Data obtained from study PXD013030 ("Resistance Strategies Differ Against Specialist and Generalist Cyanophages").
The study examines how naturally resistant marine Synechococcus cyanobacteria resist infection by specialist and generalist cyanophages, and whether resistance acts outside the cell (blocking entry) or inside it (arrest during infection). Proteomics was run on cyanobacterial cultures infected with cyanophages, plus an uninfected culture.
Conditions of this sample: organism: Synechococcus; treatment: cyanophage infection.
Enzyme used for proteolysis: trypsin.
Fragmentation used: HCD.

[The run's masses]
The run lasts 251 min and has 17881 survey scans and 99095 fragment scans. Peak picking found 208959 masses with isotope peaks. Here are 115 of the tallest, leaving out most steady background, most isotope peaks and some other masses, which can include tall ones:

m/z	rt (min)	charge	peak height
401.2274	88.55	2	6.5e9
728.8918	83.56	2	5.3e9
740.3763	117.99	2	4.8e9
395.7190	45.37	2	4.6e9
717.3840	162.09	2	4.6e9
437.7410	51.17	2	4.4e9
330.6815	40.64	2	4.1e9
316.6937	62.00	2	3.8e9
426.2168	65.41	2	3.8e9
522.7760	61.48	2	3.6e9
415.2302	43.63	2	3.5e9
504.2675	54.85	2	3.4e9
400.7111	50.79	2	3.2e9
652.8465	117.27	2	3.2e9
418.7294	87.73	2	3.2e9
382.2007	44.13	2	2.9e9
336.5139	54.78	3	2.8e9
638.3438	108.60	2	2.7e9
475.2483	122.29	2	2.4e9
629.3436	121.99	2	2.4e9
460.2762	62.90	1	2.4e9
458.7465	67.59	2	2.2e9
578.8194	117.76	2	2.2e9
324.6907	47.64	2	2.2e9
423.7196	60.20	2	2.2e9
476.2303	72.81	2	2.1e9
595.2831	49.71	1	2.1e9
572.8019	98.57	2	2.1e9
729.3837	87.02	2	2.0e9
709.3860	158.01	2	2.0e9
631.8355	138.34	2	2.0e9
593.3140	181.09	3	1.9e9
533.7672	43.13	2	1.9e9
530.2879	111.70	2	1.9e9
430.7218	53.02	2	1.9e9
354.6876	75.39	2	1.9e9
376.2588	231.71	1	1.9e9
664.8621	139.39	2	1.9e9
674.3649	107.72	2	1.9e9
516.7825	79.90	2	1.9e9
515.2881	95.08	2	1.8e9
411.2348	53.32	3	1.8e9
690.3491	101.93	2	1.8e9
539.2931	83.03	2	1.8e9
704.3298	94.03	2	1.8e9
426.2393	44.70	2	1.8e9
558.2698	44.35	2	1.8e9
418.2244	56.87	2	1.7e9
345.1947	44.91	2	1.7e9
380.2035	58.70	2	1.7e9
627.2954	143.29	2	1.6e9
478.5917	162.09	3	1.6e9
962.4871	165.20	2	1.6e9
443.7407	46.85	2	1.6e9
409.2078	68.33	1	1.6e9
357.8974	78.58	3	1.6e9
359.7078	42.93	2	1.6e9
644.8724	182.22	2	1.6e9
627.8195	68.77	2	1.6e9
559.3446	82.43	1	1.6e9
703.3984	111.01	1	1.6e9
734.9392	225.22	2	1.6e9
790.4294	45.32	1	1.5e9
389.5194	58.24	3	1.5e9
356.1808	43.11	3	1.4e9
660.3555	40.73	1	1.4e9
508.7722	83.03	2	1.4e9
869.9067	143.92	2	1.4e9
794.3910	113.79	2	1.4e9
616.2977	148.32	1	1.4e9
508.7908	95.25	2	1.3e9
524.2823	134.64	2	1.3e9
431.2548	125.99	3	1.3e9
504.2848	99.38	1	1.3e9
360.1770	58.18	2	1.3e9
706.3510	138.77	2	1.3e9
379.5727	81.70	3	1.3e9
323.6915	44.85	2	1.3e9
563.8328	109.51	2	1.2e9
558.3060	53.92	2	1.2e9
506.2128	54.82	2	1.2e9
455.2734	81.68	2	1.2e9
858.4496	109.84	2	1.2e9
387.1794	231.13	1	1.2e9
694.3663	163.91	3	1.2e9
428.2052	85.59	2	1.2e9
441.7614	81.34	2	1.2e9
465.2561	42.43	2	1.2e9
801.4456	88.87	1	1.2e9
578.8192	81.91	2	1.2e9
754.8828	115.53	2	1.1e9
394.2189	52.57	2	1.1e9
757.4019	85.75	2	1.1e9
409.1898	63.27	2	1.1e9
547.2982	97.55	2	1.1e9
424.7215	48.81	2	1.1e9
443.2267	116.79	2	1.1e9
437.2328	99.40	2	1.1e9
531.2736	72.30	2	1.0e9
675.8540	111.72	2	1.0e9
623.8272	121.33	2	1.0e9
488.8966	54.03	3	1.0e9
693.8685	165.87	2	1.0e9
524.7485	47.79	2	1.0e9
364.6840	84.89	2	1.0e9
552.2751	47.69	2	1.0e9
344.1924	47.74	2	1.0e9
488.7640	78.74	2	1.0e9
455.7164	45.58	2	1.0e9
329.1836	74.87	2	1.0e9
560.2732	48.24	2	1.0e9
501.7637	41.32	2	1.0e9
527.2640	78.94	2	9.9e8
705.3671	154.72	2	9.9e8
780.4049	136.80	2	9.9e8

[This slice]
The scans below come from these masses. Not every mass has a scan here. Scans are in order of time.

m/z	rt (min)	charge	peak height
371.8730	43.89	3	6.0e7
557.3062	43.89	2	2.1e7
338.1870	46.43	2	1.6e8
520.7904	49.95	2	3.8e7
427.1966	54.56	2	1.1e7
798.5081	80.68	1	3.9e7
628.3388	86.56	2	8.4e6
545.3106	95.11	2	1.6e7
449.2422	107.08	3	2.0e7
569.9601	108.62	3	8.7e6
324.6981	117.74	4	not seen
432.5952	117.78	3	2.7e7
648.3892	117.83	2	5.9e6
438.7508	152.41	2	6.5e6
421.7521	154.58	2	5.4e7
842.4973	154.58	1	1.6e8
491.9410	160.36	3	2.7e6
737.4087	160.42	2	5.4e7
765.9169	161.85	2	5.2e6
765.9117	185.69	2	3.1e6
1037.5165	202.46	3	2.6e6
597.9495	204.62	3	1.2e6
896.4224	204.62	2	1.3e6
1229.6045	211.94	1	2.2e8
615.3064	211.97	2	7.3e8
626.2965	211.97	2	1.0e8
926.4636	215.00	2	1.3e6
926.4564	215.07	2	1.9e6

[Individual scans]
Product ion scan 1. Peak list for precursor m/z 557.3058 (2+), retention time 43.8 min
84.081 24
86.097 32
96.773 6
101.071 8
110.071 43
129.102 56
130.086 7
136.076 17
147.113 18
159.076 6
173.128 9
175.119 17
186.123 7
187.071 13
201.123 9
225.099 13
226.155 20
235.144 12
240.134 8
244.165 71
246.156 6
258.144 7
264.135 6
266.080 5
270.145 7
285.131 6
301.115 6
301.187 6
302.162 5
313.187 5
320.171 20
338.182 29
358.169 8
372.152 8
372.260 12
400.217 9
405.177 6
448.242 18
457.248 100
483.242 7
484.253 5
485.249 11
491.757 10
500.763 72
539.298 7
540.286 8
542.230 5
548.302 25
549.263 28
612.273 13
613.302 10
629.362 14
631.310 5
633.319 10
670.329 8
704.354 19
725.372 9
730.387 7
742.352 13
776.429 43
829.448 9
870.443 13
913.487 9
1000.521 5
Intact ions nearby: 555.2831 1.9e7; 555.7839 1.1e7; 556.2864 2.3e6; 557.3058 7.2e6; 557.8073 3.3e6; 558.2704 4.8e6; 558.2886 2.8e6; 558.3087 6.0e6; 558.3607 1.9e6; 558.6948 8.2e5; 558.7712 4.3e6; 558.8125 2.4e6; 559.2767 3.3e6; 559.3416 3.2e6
Labelled peaks:
  457.25 y7(2+)
  500.76 y8(2+)
  244.17 y2
  129.10 y1-H2O
  110.07 immonium H
  776.43 y6
  86.10 immonium L/I
  338.18 b3
  548.30 prec-H2O(2+)
  84.08 immonium K-NH3
  226.16 y2-H2O
  320.17 b3-H2O
  147.11 y1
  448.24 y7-H2O(2+)
  629.36 y5
  742.35 b6
  870.44 b7
  225.10 internal-SH
  372.26 y3
  485.25 b4
  613.30 b5
  491.76 y8-H2O(2+)
  173.13 a2
  913.49 y7
  201.12 b2
  240.13 internal-EK-H2O
  101.07 immonium Q
  258.14 internal-EK
  130.09 y1-NH3
  405.18 internal-FQE
  484.25 b8(2+)
  1000.52 y8
Call: ISHFQEKPK (0.99)

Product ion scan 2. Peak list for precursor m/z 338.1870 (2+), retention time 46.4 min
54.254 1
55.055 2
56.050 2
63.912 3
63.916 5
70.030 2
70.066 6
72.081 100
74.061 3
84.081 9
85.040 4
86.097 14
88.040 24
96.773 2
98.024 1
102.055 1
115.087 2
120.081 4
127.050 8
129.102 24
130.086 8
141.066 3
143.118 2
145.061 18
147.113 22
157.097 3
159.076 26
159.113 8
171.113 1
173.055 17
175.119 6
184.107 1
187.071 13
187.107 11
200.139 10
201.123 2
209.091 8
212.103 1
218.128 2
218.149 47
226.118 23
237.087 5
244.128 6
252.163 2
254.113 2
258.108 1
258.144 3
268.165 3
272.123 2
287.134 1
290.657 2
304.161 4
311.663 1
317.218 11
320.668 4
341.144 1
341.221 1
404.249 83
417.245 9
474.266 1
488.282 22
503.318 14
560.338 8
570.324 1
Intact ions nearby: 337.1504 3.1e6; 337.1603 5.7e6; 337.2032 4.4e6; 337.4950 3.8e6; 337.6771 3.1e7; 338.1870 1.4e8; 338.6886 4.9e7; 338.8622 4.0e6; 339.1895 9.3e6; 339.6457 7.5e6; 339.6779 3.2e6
Labelled peaks:
  72.08 immonium V
  404.25 y4
  218.15 y2
  129.10 y1-H2O
  88.04 a1
  147.11 y1
  145.06 a2
  173.06 b2
  503.32 y5
  187.11 internal-VS
  317.22 y3
  200.14 y2-H2O
  84.08 immonium K-NH3
  560.34 y6
  130.09 y1-NH3
  159.11 internal-VS-CO
  244.13 a3
  157.10 internal-GV
  258.14 internal-SVA
  254.11 b3-H2O
  272.12 b3
  143.12 internal-VA-CO
  201.12 y2-NH3
  252.16 y5(2+)
  341.14 b4-H2O
  171.11 internal-VA
Call: DGVSVAK (0.99)

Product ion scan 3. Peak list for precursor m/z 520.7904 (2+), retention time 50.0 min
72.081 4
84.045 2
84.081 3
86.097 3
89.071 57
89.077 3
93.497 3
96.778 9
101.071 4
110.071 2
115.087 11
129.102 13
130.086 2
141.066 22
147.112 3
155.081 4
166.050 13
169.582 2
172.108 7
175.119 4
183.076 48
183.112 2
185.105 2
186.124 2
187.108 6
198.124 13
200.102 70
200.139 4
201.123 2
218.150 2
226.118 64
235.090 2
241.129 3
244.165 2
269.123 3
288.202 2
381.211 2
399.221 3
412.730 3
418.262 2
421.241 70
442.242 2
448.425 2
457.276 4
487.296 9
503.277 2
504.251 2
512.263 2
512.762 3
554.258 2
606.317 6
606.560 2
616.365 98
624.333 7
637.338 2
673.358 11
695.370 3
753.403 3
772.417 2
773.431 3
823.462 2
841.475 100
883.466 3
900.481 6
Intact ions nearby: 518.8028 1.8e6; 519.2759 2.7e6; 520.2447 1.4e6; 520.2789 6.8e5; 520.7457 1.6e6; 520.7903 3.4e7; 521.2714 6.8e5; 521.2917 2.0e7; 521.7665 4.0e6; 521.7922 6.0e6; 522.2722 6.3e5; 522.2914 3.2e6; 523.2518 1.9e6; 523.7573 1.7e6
Labelled peaks:
  841.48 y8
  616.37 y6
  200.10 b2
  421.24 y8(2+)
  226.12 internal-QP
  183.08 b2-NH3
  198.12 internal-QP-CO
  129.10 y1-H2O
  624.33 internal-PQPTTV
  172.11 a2
  72.08 immonium V
  101.07 immonium Q
  200.14 y2-H2O
  84.08 immonium K-NH3
  399.22 internal-PTTV
  147.11 y1
  412.73 y8-NH3(2+)
  218.15 y2
  201.12 y2-NH3
  823.46 y8-H2O
  84.05 immonium Q-NH3
  418.26 y4
  130.09 y1-NH3
  504.25 b5-H2O
Call: AQPQPTTVAK (0.95)

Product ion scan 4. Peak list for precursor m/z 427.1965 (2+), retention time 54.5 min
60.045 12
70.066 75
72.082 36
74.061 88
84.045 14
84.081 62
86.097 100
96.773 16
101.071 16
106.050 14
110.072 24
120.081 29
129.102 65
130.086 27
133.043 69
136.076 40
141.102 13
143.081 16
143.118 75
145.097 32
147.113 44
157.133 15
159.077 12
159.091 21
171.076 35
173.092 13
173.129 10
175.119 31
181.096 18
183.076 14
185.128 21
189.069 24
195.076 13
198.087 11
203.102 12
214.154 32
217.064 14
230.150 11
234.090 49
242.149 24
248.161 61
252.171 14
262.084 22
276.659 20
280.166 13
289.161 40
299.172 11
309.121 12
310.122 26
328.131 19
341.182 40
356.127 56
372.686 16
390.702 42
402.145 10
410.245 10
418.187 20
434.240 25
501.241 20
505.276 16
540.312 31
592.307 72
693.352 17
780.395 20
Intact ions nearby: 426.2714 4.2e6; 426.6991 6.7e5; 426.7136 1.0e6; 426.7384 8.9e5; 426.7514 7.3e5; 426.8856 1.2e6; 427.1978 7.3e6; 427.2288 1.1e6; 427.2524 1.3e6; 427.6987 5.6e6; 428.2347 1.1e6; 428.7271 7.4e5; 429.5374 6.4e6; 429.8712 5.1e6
Labelled peaks:
  74.06 immonium T
  592.31 y5
  133.04 a1
  129.10 y1-H2O
  84.08 immonium K-NH3
  248.16 y2
  234.09 a2
  147.11 y1
  130.09 y1-NH3
  434.24 y3
  262.08 b2
  159.09 immonium W
  418.19 prec-H2O(2+)
  693.35 y6
  505.28 y4
  60.05 immonium S
  230.15 y2-H2O
  402.15 b4-H2O
Call: C[Carbamidomethyl]TSAWTK (0.99)

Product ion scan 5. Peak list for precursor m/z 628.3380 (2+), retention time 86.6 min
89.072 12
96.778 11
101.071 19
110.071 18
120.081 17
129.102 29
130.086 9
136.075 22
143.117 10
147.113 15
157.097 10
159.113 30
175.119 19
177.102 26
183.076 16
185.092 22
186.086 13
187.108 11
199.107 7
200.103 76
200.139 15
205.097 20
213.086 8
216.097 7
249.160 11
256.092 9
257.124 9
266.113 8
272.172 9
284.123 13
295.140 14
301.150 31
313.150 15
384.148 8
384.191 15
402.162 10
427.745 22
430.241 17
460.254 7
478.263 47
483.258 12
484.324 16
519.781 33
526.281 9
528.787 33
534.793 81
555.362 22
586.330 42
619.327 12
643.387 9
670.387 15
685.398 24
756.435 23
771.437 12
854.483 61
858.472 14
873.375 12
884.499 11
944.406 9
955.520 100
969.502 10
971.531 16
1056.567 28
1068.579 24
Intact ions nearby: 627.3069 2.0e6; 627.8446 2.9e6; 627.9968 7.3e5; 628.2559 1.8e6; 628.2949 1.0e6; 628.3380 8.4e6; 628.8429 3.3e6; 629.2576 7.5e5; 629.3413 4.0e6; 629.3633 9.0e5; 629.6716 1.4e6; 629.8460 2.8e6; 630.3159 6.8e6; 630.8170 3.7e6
Labelled peaks:
  955.52 y9
  200.10 b2
  478.26 y9(2+)
  519.78 y10-H2O(2+)
  528.79 y10(2+)
  301.15 b3
  1056.57 y10
  555.36 y5
  101.07 immonium Q
  175.12 y1
  183.08 b2-NH3
  484.32 y4
  670.39 y6
  858.47 y8
  284.12 b3-NH3
  771.44 y7
  619.33 prec-H2O(2+)
Call: AQTPSTDAPVIR (0.99)

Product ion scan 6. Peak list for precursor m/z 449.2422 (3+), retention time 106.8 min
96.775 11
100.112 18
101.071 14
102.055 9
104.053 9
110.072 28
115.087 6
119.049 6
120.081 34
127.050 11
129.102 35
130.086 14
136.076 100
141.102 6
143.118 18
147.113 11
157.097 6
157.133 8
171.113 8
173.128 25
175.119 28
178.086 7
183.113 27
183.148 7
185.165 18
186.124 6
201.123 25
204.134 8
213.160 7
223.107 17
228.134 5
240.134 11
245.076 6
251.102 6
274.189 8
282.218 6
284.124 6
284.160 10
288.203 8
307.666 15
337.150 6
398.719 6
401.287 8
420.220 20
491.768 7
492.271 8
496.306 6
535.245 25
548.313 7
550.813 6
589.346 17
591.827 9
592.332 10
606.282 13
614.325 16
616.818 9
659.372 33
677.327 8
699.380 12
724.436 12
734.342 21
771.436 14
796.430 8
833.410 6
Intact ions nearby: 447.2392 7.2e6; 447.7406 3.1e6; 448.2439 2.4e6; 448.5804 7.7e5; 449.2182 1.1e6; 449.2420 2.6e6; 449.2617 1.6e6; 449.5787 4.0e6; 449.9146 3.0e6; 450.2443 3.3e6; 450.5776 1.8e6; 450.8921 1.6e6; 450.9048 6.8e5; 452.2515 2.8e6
Labelled peaks:
  129.10 y1-H2O
  183.11 b2-H2O
  173.13 a2
  201.12 b2
  130.09 y1-NH3
  101.07 immonium Q
  699.38 y6-NH3
  147.11 y1
  284.16 b3-H2O
  616.82 y11(2+)
  204.13 y2
  186.12 y2-H2O
Call: LSTVDNWQVVGK (0.80)

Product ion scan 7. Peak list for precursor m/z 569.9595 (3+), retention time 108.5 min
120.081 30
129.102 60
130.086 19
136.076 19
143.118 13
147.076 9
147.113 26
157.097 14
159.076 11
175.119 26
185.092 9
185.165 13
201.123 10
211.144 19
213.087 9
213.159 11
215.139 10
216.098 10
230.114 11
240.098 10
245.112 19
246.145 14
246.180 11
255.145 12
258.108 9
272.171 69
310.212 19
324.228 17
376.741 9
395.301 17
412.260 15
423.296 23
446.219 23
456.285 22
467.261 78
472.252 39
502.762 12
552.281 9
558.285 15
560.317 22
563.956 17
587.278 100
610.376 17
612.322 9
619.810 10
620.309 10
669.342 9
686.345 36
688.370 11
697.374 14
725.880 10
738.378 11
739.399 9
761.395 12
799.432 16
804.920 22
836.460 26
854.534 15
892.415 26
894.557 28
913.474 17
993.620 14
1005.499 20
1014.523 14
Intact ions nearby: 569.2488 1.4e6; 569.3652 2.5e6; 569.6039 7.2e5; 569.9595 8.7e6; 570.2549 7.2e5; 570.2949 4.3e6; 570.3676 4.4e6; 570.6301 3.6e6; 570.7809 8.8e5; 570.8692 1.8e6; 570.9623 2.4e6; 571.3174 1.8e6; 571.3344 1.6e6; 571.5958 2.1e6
Labelled peaks:
  587.28 y5
  272.17 y2
  472.25 y4
  686.35 y6
  175.12 y1
  892.42 b8-NH3
  446.22 b8-H2O(2+)
  1005.50 b9-NH3
  563.96 prec-H2O(3+)
  913.47 y8
  799.43 y7
  1014.52 y9
  502.76 b9-H2O(2+)
  255.15 y2-NH3
  230.11 a2
  240.10 b2-H2O
  620.31 y11(2+)+i
  619.81 y11(2+)
  725.88 y13(2+)
  258.11 b2
  669.34 y12(2+)
Call: QELVSHTNLVDAEPR (0.99)

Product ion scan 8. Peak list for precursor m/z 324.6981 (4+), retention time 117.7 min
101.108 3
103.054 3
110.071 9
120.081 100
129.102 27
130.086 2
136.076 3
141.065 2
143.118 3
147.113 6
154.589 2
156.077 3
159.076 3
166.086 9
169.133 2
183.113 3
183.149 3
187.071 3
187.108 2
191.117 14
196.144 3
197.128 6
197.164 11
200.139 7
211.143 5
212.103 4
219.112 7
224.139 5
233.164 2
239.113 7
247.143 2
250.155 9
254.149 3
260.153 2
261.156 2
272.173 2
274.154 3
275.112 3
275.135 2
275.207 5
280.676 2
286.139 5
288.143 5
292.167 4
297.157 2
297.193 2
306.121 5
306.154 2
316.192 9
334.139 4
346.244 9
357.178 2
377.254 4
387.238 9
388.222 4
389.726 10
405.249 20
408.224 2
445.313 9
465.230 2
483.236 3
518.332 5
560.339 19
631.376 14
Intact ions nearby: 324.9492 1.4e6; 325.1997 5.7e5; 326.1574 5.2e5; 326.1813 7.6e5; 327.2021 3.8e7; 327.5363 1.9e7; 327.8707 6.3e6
Labelled peaks:
  120.08 immonium F
  129.10 y1-H2O
  405.25 b3
  560.34 y5
  191.12 internal-FA-CO
  631.38 y6
  389.73 y7(2+)
  346.24 y3
  387.24 b3-H2O
  445.31 y4
  316.19 y6(2+)
  219.11 internal-FA
  200.14 internal-AK
  147.11 y1
  275.21 y2
  518.33 b4
  286.14 internal-ADV
  377.25 a3
  388.22 b3-NH3
  334.14 internal-FAD
  292.17 b2
  187.07 internal-AD
  274.15 b2-H2O
  101.11 a1
  136.08 immonium Y
  159.08 internal-AD-CO
  130.09 y1-NH3
  275.14 b2-NH3
  357.18 internal-ADVA
  280.68 y5(2+)
  260.15 y7(3+)
Call: KYLLFADVAKK (0.99)

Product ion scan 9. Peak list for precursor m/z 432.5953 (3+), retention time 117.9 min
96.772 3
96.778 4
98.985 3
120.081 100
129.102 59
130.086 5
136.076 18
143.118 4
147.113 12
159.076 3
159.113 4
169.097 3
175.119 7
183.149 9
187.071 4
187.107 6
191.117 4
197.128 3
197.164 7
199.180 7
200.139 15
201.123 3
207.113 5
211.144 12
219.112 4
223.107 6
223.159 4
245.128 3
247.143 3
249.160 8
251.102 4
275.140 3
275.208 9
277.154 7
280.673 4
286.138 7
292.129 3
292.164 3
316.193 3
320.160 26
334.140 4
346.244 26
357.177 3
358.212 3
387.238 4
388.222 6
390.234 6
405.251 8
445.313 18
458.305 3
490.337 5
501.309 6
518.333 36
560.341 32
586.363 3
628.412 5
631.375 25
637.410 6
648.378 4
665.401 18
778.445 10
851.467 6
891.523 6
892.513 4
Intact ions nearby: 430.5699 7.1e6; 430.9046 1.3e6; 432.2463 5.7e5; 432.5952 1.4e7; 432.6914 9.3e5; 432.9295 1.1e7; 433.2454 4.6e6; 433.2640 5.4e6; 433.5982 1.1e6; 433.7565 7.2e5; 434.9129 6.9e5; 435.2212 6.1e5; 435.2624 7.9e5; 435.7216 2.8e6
The same neutral mass as scan 8, at another charge and at about the same time. Shared peaks include that scan's y1, y2, y3, y4, y5, y5(2+), y6 and y6(2+).
Labelled peaks:
  120.08 immonium F
  129.10 y1-H2O
  518.33 b4
  560.34 y5
  346.24 y3
  631.38 y6
  445.31 y4
  136.08 immonium Y
  665.40 b5
  200.14 internal-AK
  147.11 y1
  778.45 y7
  275.21 y2
  405.25 b3
  249.16 internal-YL-CO
  277.15 internal-YL
  286.14 internal-ADV
  388.22 b3-NH3
  851.47 b7
  501.31 b4-NH3
  891.52 y8
  637.41 a5
  130.09 y1-NH3
  490.34 a4
  187.07 internal-AD
  223.16 y4(2+)
  387.24 b3-H2O
  648.38 b5-NH3
  191.12 internal-FA-CO
  280.67 y5(2+)
  219.11 internal-FA
  334.14 internal-FAD
  316.19 y6(2+)
  292.16 b2
  159.08 internal-AD-CO
  275.14 b2-NH3
  357.18 internal-ADVA
Call: KYLLFADVAKK (0.99)

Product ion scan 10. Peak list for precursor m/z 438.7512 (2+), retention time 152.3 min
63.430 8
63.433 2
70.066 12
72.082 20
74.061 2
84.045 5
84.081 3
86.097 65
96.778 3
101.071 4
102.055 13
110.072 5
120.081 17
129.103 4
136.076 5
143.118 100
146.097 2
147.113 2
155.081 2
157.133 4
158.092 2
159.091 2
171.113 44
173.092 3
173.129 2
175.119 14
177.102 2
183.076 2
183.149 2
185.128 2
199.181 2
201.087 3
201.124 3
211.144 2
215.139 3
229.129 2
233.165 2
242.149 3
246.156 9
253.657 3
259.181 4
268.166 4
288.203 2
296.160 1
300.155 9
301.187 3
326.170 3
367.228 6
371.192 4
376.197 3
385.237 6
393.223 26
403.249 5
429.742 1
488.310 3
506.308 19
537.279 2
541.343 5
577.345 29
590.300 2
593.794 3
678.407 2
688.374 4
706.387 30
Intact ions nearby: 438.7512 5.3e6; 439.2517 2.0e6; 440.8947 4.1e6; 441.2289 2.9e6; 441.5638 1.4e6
Labelled peaks:
  143.12 a2
  86.10 immonium L/I
  171.11 b2
  706.39 y6
  577.35 y5
  393.22 y3
  506.31 y4
  120.08 immonium F
  175.12 y1
  102.06 immonium E
  246.16 y2
  300.16 b3
  84.05 immonium E-H2O
  371.19 b4
  688.37 y6-H2O
  157.13 internal-AI-CO
  201.09 internal-EA
  253.66 y4(2+)
  376.20 y3-NH3
  173.09 internal-EA-CO
  185.13 internal-AI
  229.13 y2-NH3
  158.09 y1-NH3
  183.08 internal-EA-H2O
  429.74 prec-H2O(2+)
Call: GLEAIFAR (0.99)

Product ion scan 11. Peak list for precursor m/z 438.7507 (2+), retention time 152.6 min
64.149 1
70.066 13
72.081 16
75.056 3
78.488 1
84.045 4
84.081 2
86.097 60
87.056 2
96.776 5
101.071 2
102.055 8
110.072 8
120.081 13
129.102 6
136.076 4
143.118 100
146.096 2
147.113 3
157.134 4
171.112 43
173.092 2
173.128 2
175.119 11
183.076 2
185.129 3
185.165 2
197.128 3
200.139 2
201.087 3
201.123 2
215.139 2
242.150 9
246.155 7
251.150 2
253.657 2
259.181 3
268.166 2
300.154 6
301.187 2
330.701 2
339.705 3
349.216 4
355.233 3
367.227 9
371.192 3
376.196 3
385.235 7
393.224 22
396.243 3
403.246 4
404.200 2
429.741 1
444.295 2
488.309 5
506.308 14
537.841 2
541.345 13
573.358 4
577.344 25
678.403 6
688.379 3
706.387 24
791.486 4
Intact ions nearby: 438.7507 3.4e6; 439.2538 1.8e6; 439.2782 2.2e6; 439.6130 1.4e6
The same precursor as scan 10 and at about the same time. Shared peaks include that scan's b4, y1, y2, y3, y4, y4(2+), y5 and y6.
Labelled peaks:
  143.12 a2
  86.10 immonium L/I
  171.11 b2
  577.34 y5
  706.39 y6
  393.22 y3
  506.31 y4
  120.08 immonium F
  175.12 y1
  102.06 immonium E
  246.16 y2
  300.15 b3
  157.13 internal-AI-CO
  84.05 immonium E-H2O
  688.38 y6-H2O
  371.19 b4
  185.13 internal-AI
  376.20 y3-NH3
  201.09 internal-EA
  253.66 y4(2+)
  183.08 internal-EA-H2O
  173.09 internal-EA-CO
  429.74 prec-H2O(2+)
Call: GLEAIFAR (0.99)

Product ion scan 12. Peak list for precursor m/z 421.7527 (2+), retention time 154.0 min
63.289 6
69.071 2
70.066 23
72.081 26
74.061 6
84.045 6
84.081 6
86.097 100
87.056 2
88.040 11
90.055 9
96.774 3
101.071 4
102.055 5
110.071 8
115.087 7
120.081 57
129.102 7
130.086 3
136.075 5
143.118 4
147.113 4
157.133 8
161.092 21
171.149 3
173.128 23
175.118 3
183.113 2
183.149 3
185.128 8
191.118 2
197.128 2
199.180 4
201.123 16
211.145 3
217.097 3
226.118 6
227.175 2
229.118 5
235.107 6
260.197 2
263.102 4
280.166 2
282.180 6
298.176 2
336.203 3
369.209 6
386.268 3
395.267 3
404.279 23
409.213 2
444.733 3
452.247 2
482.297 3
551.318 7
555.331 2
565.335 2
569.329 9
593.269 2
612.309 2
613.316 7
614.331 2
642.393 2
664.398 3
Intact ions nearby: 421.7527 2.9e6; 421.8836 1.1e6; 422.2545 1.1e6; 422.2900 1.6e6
Labelled peaks:
  86.10 immonium L/I
  72.08 immonium V
  70.07 immonium P
  173.13 a2
  161.09 y2
  201.12 b2
  90.06 y1
  569.33 b6
  185.13 internal-LA
  157.13 internal-LA-CO
  551.32 b6-H2O
  282.18 internal-PLA
  74.06 a1
  211.15 internal-PL
  664.40 b7-H2O
  395.27 internal-PLAL
  183.15 internal-PL-CO
  298.18 internal-SPL
  183.11 b2-H2O
  280.17 internal-SPL-H2O
Call: TVSPLALAA (0.95)

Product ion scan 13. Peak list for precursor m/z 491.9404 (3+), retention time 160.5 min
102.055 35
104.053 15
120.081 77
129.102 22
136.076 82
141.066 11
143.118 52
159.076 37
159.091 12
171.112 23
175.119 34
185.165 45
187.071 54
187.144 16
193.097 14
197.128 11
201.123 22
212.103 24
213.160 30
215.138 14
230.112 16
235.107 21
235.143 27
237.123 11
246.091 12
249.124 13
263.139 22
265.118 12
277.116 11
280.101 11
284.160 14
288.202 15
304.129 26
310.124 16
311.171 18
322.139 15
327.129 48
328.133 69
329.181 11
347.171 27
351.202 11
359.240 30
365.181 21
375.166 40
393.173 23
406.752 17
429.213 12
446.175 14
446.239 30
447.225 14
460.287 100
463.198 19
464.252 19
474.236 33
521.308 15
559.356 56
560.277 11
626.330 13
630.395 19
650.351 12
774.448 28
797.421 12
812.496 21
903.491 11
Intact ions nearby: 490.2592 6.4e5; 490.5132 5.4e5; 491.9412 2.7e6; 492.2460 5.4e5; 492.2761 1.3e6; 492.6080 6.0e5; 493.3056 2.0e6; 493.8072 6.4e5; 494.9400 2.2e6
Labelled peaks:
  460.29 y4
  559.36 y5
  185.17 a2
  102.06 immonium E
  175.12 y1
  213.16 b2
  359.24 y3
  774.45 y8
  630.40 y6
  104.05 immonium M
  288.20 y2
  246.09 internal-MGG
  903.49 y9
Call: VLMGGLEGSAVTAIR (0.99)

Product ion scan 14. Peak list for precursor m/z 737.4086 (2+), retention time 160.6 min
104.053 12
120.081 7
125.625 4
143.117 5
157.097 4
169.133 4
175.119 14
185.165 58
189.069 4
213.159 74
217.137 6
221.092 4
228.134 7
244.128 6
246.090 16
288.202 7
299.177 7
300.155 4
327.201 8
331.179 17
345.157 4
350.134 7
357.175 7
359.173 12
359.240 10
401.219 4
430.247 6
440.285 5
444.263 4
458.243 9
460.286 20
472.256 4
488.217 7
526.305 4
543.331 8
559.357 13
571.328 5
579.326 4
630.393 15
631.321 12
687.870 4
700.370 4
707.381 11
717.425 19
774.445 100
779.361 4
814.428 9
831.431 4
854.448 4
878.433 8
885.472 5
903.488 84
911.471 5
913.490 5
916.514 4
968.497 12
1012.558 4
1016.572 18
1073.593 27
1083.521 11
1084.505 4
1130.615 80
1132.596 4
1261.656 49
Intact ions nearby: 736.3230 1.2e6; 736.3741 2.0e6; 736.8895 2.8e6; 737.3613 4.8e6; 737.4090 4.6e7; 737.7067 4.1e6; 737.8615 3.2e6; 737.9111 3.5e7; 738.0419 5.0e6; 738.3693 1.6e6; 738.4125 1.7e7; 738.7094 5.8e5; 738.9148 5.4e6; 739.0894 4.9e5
Same neutral mass as scan 13, in a different charge state and at about the same time. The peaks in common include scan 13's y1, y2, y3, y4, y5, y6, y8 and y9.
Labelled peaks:
  774.45 y8
  903.49 y9
  1130.62 y12
  213.16 b2
  185.17 a2
  1261.66 y13
  1073.59 y11
  460.29 y4
  717.43 y7
  1016.57 y10
  246.09 internal-MGG
  630.39 y6
  175.12 y1
  559.36 y5
  359.17 internal-LMGG
  104.05 immonium M
  359.24 y3
  458.24 b5
  543.33 a6
  228.13 internal-GGL
  288.20 y2
  357.18 internal-GGLE
  430.25 a5
  571.33 b6
  885.47 y9-H2O
  300.16 internal-GLE
  700.37 b7
  189.07 internal-MG
  687.87 y14(2+)
  401.22 b4
Call: VLMGGLEGSAVTAIR (0.99)

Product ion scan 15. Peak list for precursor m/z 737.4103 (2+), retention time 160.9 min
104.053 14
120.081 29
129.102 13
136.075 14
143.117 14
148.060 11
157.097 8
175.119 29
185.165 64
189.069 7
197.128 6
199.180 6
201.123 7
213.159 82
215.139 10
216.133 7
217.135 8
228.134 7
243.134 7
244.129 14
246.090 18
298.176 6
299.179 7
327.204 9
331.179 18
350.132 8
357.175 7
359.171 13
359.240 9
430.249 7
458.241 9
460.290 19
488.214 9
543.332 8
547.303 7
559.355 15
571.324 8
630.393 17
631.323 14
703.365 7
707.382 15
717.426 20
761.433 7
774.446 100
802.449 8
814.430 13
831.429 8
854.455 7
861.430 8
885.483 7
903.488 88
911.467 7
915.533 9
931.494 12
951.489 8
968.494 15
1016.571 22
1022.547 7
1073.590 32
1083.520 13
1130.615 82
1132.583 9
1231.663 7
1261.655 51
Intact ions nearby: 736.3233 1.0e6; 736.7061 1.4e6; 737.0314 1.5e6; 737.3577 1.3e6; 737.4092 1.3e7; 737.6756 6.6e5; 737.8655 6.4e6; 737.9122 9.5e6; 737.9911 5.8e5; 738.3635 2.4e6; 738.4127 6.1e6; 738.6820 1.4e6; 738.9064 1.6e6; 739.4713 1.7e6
Same precursor as scan 14 and at about the same time. The peaks in common include that scan's y6, y7, y8, y9, y10, y11, y12 and y13.
Labelled peaks:
  774.45 y8
  903.49 y9
  213.16 b2
  1130.62 y12
  185.17 a2
  1261.66 y13
  1073.59 y11
  175.12 y1
  1016.57 y10
  717.43 y7
  460.29 y4
  246.09 internal-MGG
  630.39 y6
  559.36 y5
  104.05 immonium M
  359.17 internal-LMGG
  215.14 internal-LE-CO
  359.24 y3
  458.24 b5
  571.32 b6
  543.33 a6
  243.13 internal-LE
  201.12 internal-VT
  228.13 internal-GGL
  357.18 internal-GGLE
  189.07 internal-MG
  430.25 a5
  885.48 y9-H2O
Call: VLMGGLEGSAVTAIR (0.99)

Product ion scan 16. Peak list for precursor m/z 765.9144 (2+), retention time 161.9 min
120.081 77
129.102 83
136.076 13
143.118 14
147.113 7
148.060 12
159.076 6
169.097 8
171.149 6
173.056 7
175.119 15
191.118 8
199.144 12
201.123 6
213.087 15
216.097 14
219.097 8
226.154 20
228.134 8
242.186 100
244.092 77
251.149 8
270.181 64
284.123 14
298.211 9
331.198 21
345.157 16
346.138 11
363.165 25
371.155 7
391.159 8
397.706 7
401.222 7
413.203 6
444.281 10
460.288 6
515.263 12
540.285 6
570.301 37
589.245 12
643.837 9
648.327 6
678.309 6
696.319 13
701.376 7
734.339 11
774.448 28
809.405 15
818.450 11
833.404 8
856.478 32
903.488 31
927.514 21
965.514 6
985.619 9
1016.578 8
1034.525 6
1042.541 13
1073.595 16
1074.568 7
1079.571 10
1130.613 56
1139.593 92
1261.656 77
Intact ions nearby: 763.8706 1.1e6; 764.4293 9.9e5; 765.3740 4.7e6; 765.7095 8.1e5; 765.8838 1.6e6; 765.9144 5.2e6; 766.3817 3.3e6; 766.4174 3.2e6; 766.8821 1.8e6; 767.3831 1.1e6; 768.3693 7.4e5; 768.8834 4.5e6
Labelled peaks:
  242.19 a2
  129.10 a1
  1261.66 y13
  270.18 b2
  1130.61 y12
  903.49 y9
  774.45 y8
  1073.60 y11
  175.12 y1
  216.10 internal-GSA
  515.26 b5
  228.13 internal-GGL
  1016.58 y10
  401.22 b3
  460.29 y4
Call: [Carbamidomethyl]-VLMGGLEGSAVTAIR (0.35)

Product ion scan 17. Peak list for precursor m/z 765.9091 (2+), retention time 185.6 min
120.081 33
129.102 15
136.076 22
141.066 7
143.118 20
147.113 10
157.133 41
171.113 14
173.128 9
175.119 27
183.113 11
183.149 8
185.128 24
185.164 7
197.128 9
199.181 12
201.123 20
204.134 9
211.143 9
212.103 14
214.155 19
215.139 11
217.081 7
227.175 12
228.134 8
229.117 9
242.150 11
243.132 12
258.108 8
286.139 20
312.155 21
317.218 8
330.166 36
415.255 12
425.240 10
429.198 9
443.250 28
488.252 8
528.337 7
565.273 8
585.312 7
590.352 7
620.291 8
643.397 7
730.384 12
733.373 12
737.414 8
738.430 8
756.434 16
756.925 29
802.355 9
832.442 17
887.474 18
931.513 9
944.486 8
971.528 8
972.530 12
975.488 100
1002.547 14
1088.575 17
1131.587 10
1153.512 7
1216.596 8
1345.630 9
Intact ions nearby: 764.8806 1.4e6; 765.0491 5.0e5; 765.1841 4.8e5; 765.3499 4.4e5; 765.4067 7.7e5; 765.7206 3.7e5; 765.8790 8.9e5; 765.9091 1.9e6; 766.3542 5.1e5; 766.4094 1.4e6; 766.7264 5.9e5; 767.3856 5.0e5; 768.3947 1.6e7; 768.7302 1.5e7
Labelled peaks:
  286.14 b3
  143.12 a2
  832.44 y7
  129.10 y1-H2O
  1002.55 y9
  171.11 b2
  733.37 y6
  147.11 y1
  1131.59 y10
  931.51 y8
  620.29 y5
Call: AVDLEAVVLDETQK at M+1 (0.90)

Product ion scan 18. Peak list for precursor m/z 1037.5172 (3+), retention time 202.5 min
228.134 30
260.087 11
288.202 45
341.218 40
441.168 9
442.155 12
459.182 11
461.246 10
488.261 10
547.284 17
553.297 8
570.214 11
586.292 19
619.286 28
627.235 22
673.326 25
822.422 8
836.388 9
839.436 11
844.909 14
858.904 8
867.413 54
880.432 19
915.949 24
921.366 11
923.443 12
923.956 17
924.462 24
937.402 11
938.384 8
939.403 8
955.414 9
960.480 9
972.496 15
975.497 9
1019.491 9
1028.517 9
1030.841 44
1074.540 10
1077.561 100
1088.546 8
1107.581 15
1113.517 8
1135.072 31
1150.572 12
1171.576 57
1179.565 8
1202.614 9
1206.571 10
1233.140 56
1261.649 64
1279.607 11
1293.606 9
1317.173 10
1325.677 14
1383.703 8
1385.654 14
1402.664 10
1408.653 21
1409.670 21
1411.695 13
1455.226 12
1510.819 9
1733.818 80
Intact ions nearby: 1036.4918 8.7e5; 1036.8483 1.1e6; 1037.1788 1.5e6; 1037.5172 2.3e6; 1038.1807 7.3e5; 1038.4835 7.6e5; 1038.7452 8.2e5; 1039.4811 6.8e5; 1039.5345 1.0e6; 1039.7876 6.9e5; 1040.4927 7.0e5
Labelled peaks:
  1077.56 y20(2+)
  1733.82 b18-NH3
  1261.65 y24(2+)
  1233.14 y23(2+)
  288.20 y2
  1030.84 prec-H2O(3+)
  1135.07 y21(2+)
  915.95 y17(2+)
  627.24 b7-NH3
  880.43 y16(2+)
  547.28 y5
  972.50 y18(2+)
  844.91 y15(2+)
  1325.68 y25(2+)
  1411.70 y27(2+)
  442.16 b5-NH3
  1455.23 y28(2+)
  937.40 b10-H2O
  260.09 internal-SGD
  459.18 b5
  570.21 b6-NH3
  1402.66 b28-NH3(2+)
  1317.17 y25-NH3(2+)
  836.39 y15-NH3(2+)
  955.41 b10
  441.17 b5-H2O
  938.38 b10-NH3
Call: QASGDQGPVDPLLAAGSWRPC[Carbamidomethyl]VLADSGDIR at M+2 (0.90)

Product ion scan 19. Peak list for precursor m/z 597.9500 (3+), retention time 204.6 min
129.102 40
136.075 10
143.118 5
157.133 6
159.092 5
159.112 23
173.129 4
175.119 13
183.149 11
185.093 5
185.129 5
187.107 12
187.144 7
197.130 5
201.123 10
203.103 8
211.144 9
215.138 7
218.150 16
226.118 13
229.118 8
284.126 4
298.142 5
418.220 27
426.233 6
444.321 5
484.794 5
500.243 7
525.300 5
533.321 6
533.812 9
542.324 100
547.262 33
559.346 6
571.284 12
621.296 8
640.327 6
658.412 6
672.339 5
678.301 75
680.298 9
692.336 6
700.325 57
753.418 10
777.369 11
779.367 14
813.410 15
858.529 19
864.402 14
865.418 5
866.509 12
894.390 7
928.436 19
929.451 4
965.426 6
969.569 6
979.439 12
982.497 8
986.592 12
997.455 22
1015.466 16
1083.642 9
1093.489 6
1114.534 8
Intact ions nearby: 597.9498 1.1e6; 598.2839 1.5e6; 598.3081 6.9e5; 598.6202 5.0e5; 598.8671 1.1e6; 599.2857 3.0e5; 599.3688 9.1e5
Labelled peaks:
  678.30 y5
  700.33 b6
  547.26 y4
  418.22 y3
  159.11 internal-SV-CO
  997.46 b9-H2O
  928.44 b8
  1015.47 b9
  813.41 b7
  864.40 y7
  175.12 y1
  187.11 internal-SV
  571.28 b5
  777.37 y6
  201.12 internal-ID-CO
  1114.53 b10
  229.12 internal-ID
  500.24 b4
  159.09 immonium W
Call: DRIDAELDSVMEGWR (0.99)

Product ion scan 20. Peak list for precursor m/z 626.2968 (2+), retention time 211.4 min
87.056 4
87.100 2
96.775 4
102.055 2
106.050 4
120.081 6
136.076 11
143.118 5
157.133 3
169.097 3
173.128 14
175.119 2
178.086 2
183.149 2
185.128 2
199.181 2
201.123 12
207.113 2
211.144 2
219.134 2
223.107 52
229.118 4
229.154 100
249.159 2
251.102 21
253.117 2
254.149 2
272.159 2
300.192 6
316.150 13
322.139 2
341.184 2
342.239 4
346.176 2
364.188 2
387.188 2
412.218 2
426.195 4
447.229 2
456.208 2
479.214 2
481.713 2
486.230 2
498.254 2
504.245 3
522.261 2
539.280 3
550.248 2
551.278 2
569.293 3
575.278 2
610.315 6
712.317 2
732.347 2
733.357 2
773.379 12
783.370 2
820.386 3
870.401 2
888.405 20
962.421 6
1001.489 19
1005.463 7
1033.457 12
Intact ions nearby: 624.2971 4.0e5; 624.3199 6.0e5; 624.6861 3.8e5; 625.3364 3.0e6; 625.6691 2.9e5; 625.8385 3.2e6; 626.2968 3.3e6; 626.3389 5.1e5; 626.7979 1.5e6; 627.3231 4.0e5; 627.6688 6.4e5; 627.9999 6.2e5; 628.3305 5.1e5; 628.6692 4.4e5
Labelled peaks: none
Call: unassigned

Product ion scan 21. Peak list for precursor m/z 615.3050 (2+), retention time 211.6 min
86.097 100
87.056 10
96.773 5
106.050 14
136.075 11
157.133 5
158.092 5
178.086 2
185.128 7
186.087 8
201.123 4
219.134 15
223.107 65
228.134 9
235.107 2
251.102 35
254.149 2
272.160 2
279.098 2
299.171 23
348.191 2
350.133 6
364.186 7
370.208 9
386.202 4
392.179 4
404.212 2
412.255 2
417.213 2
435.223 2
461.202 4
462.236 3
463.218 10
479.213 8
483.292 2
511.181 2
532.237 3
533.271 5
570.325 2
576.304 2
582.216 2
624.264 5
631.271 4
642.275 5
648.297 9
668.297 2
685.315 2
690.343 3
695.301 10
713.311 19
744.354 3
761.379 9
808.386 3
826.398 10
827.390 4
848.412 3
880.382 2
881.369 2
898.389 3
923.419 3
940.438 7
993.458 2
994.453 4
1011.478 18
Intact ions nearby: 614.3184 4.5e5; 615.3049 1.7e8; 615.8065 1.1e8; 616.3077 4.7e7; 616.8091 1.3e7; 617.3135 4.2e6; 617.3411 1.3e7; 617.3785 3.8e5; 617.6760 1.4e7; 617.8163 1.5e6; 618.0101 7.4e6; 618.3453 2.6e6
Labelled peaks:
  86.10 immonium L/I
  223.11 a2
  251.10 b2
  299.17 internal-AIN
  713.31 b6
  1011.48 b9
  219.13 y2
  106.05 y1
  136.08 immonium Y
  695.30 b6-H2O
  463.22 internal-LDYA
  87.06 immonium N
  826.40 b7
  228.13 internal-IN
  370.21 internal-AINA
  479.21 b4
  186.09 internal-NA
  185.13 internal-AI
  364.19 b3
  940.44 b8
  350.13 internal-DYA
  157.13 internal-AI-CO
  642.28 b5
  624.26 b5-H2O
  158.09 internal-NA-CO
  392.18 internal-YLD
  461.20 b4-H2O
  994.45 b9-NH3
  386.20 y4-H2O
  201.12 y2-H2O
  462.24 internal-YAIN
  808.39 b7-H2O
  923.42 b8-NH3
  848.41 y8-H2O
  412.26 internal-INAL
  993.46 b9-H2O
  685.32 a6
  279.10 internal-DY
  272.16 y3-H2O
  404.21 y4
  235.11 internal-YA
  570.33 y6-H2O
  348.19 internal-YAI
Call: SYLDYAINALS (0.99)

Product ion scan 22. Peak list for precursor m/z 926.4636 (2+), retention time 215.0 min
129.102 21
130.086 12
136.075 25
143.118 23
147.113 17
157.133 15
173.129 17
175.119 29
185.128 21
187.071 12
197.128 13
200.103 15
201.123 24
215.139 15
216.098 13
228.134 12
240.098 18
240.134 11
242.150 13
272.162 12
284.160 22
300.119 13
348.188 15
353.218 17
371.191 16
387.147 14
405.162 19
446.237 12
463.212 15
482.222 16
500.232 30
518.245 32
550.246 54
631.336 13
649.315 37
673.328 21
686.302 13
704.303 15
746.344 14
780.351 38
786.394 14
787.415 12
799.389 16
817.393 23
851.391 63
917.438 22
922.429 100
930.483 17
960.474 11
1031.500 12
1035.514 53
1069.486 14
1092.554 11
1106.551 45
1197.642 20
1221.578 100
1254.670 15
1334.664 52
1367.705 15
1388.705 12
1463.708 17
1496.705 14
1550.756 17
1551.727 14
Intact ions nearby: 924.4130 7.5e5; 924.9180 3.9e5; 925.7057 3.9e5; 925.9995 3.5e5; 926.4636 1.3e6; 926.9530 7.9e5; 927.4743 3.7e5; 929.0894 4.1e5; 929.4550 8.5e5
Labelled peaks:
  922.43 y9
  1221.58 y12
  851.39 y8
  550.25 y5
  1035.51 y10
  1334.66 y13
  1106.55 y11
  780.35 y7
  649.32 y6
  518.25 b5
  500.23 b5-H2O
  201.12 b2
  817.39 b8
  917.44 prec-H2O(2+)
  284.16 b3-H2O
  129.10 y1-H2O
  185.13 internal-AL
  405.16 internal-STSE
  147.11 y1
  930.48 b9
  173.13 a2
  1550.76 y15
  1463.71 y14
  799.39 b8-H2O
  371.19 b4-H2O
  348.19 y3
  463.21 y4
  157.13 internal-AL-CO
  631.34 b6
  187.07 internal-DA
  130.09 y1-NH3
Call: ISTSEIDALAAMVSDSNK (0.90)

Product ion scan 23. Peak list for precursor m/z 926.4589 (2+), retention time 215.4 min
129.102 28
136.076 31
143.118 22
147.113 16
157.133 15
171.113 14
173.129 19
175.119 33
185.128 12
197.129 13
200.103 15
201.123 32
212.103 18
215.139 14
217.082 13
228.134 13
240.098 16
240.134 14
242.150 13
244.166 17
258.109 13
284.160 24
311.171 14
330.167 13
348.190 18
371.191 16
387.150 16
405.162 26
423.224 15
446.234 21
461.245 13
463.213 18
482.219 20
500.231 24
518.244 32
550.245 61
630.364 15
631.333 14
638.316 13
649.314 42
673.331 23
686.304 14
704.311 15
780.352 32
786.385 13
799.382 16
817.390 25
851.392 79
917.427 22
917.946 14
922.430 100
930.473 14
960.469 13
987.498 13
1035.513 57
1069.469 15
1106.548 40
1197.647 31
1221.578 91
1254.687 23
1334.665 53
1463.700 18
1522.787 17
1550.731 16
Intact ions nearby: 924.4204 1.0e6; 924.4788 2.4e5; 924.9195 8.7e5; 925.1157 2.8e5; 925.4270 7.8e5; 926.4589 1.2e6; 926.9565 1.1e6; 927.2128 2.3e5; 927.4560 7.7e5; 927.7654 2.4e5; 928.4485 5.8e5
The same precursor as scan 22 and at about the same time. Recurring here: scan 22's y8, y9, y10, y11, y12, y13, y14 and y15.
Labelled peaks:
  922.43 y9
  1221.58 y12
  851.39 y8
  550.25 y5
  1035.51 y10
  1334.67 y13
  649.31 y6
  1106.55 y11
  518.24 b5
  780.35 y7
  201.12 b2
  129.10 y1-H2O
  405.16 internal-STSE
  817.39 b8
  284.16 b3-H2O
  500.23 b5-H2O
  173.13 a2
  463.21 y4
  1463.70 y14
  348.19 y3
  1550.73 y15
  371.19 b4-H2O
  799.38 b8-H2O
  147.11 y1
  157.13 internal-AL-CO
  930.47 b9
  917.95 prec-NH3(2+)
  631.33 b6
  217.08 internal-SE
  330.17 internal-SEI
  185.13 internal-AL
Call: ISTSEIDALAAMVSDSNK (0.99)

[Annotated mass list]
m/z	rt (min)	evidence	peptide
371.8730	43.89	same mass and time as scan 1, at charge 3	ISHFQEKPK
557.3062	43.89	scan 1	ISHFQEKPK
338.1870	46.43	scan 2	DGVSVAK
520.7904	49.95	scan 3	AQPQPTTVAK
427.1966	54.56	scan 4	C[Carbamidomethyl]TSAWTK
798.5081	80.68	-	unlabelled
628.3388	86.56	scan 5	AQTPSTDAPVIR
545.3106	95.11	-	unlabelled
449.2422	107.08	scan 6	LSTVDNWQVVGK (uncertain)
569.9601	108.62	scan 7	QELVSHTNLVDAEPR
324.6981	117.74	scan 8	KYLLFADVAKK
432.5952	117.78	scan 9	KYLLFADVAKK
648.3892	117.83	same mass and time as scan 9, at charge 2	KYLLFADVAKK
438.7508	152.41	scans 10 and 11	GLEAIFAR
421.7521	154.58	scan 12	TVSPLALAA
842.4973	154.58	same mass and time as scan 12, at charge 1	TVSPLALAA
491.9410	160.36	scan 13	VLMGGLEGSAVTAIR
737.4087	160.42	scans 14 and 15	VLMGGLEGSAVTAIR
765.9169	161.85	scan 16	[Carbamidomethyl]-VLMGGLEGSAVTAIR (only a guess)
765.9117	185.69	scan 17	AVDLEAVVLDETQK at M+1
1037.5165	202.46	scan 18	QASGDQGPVDPLLAAGSWRPC[Carbamidomethyl]VLADSGDIR at M+2
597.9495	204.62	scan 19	DRIDAELDSVMEGWR
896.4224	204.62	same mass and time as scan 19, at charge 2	DRIDAELDSVMEGWR
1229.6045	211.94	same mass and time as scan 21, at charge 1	SYLDYAINALS
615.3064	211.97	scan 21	SYLDYAINALS
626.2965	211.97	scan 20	unlabelled
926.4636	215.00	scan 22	ISTSEIDALAAMVSDSNK
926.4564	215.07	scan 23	ISTSEIDALAAMVSDSNK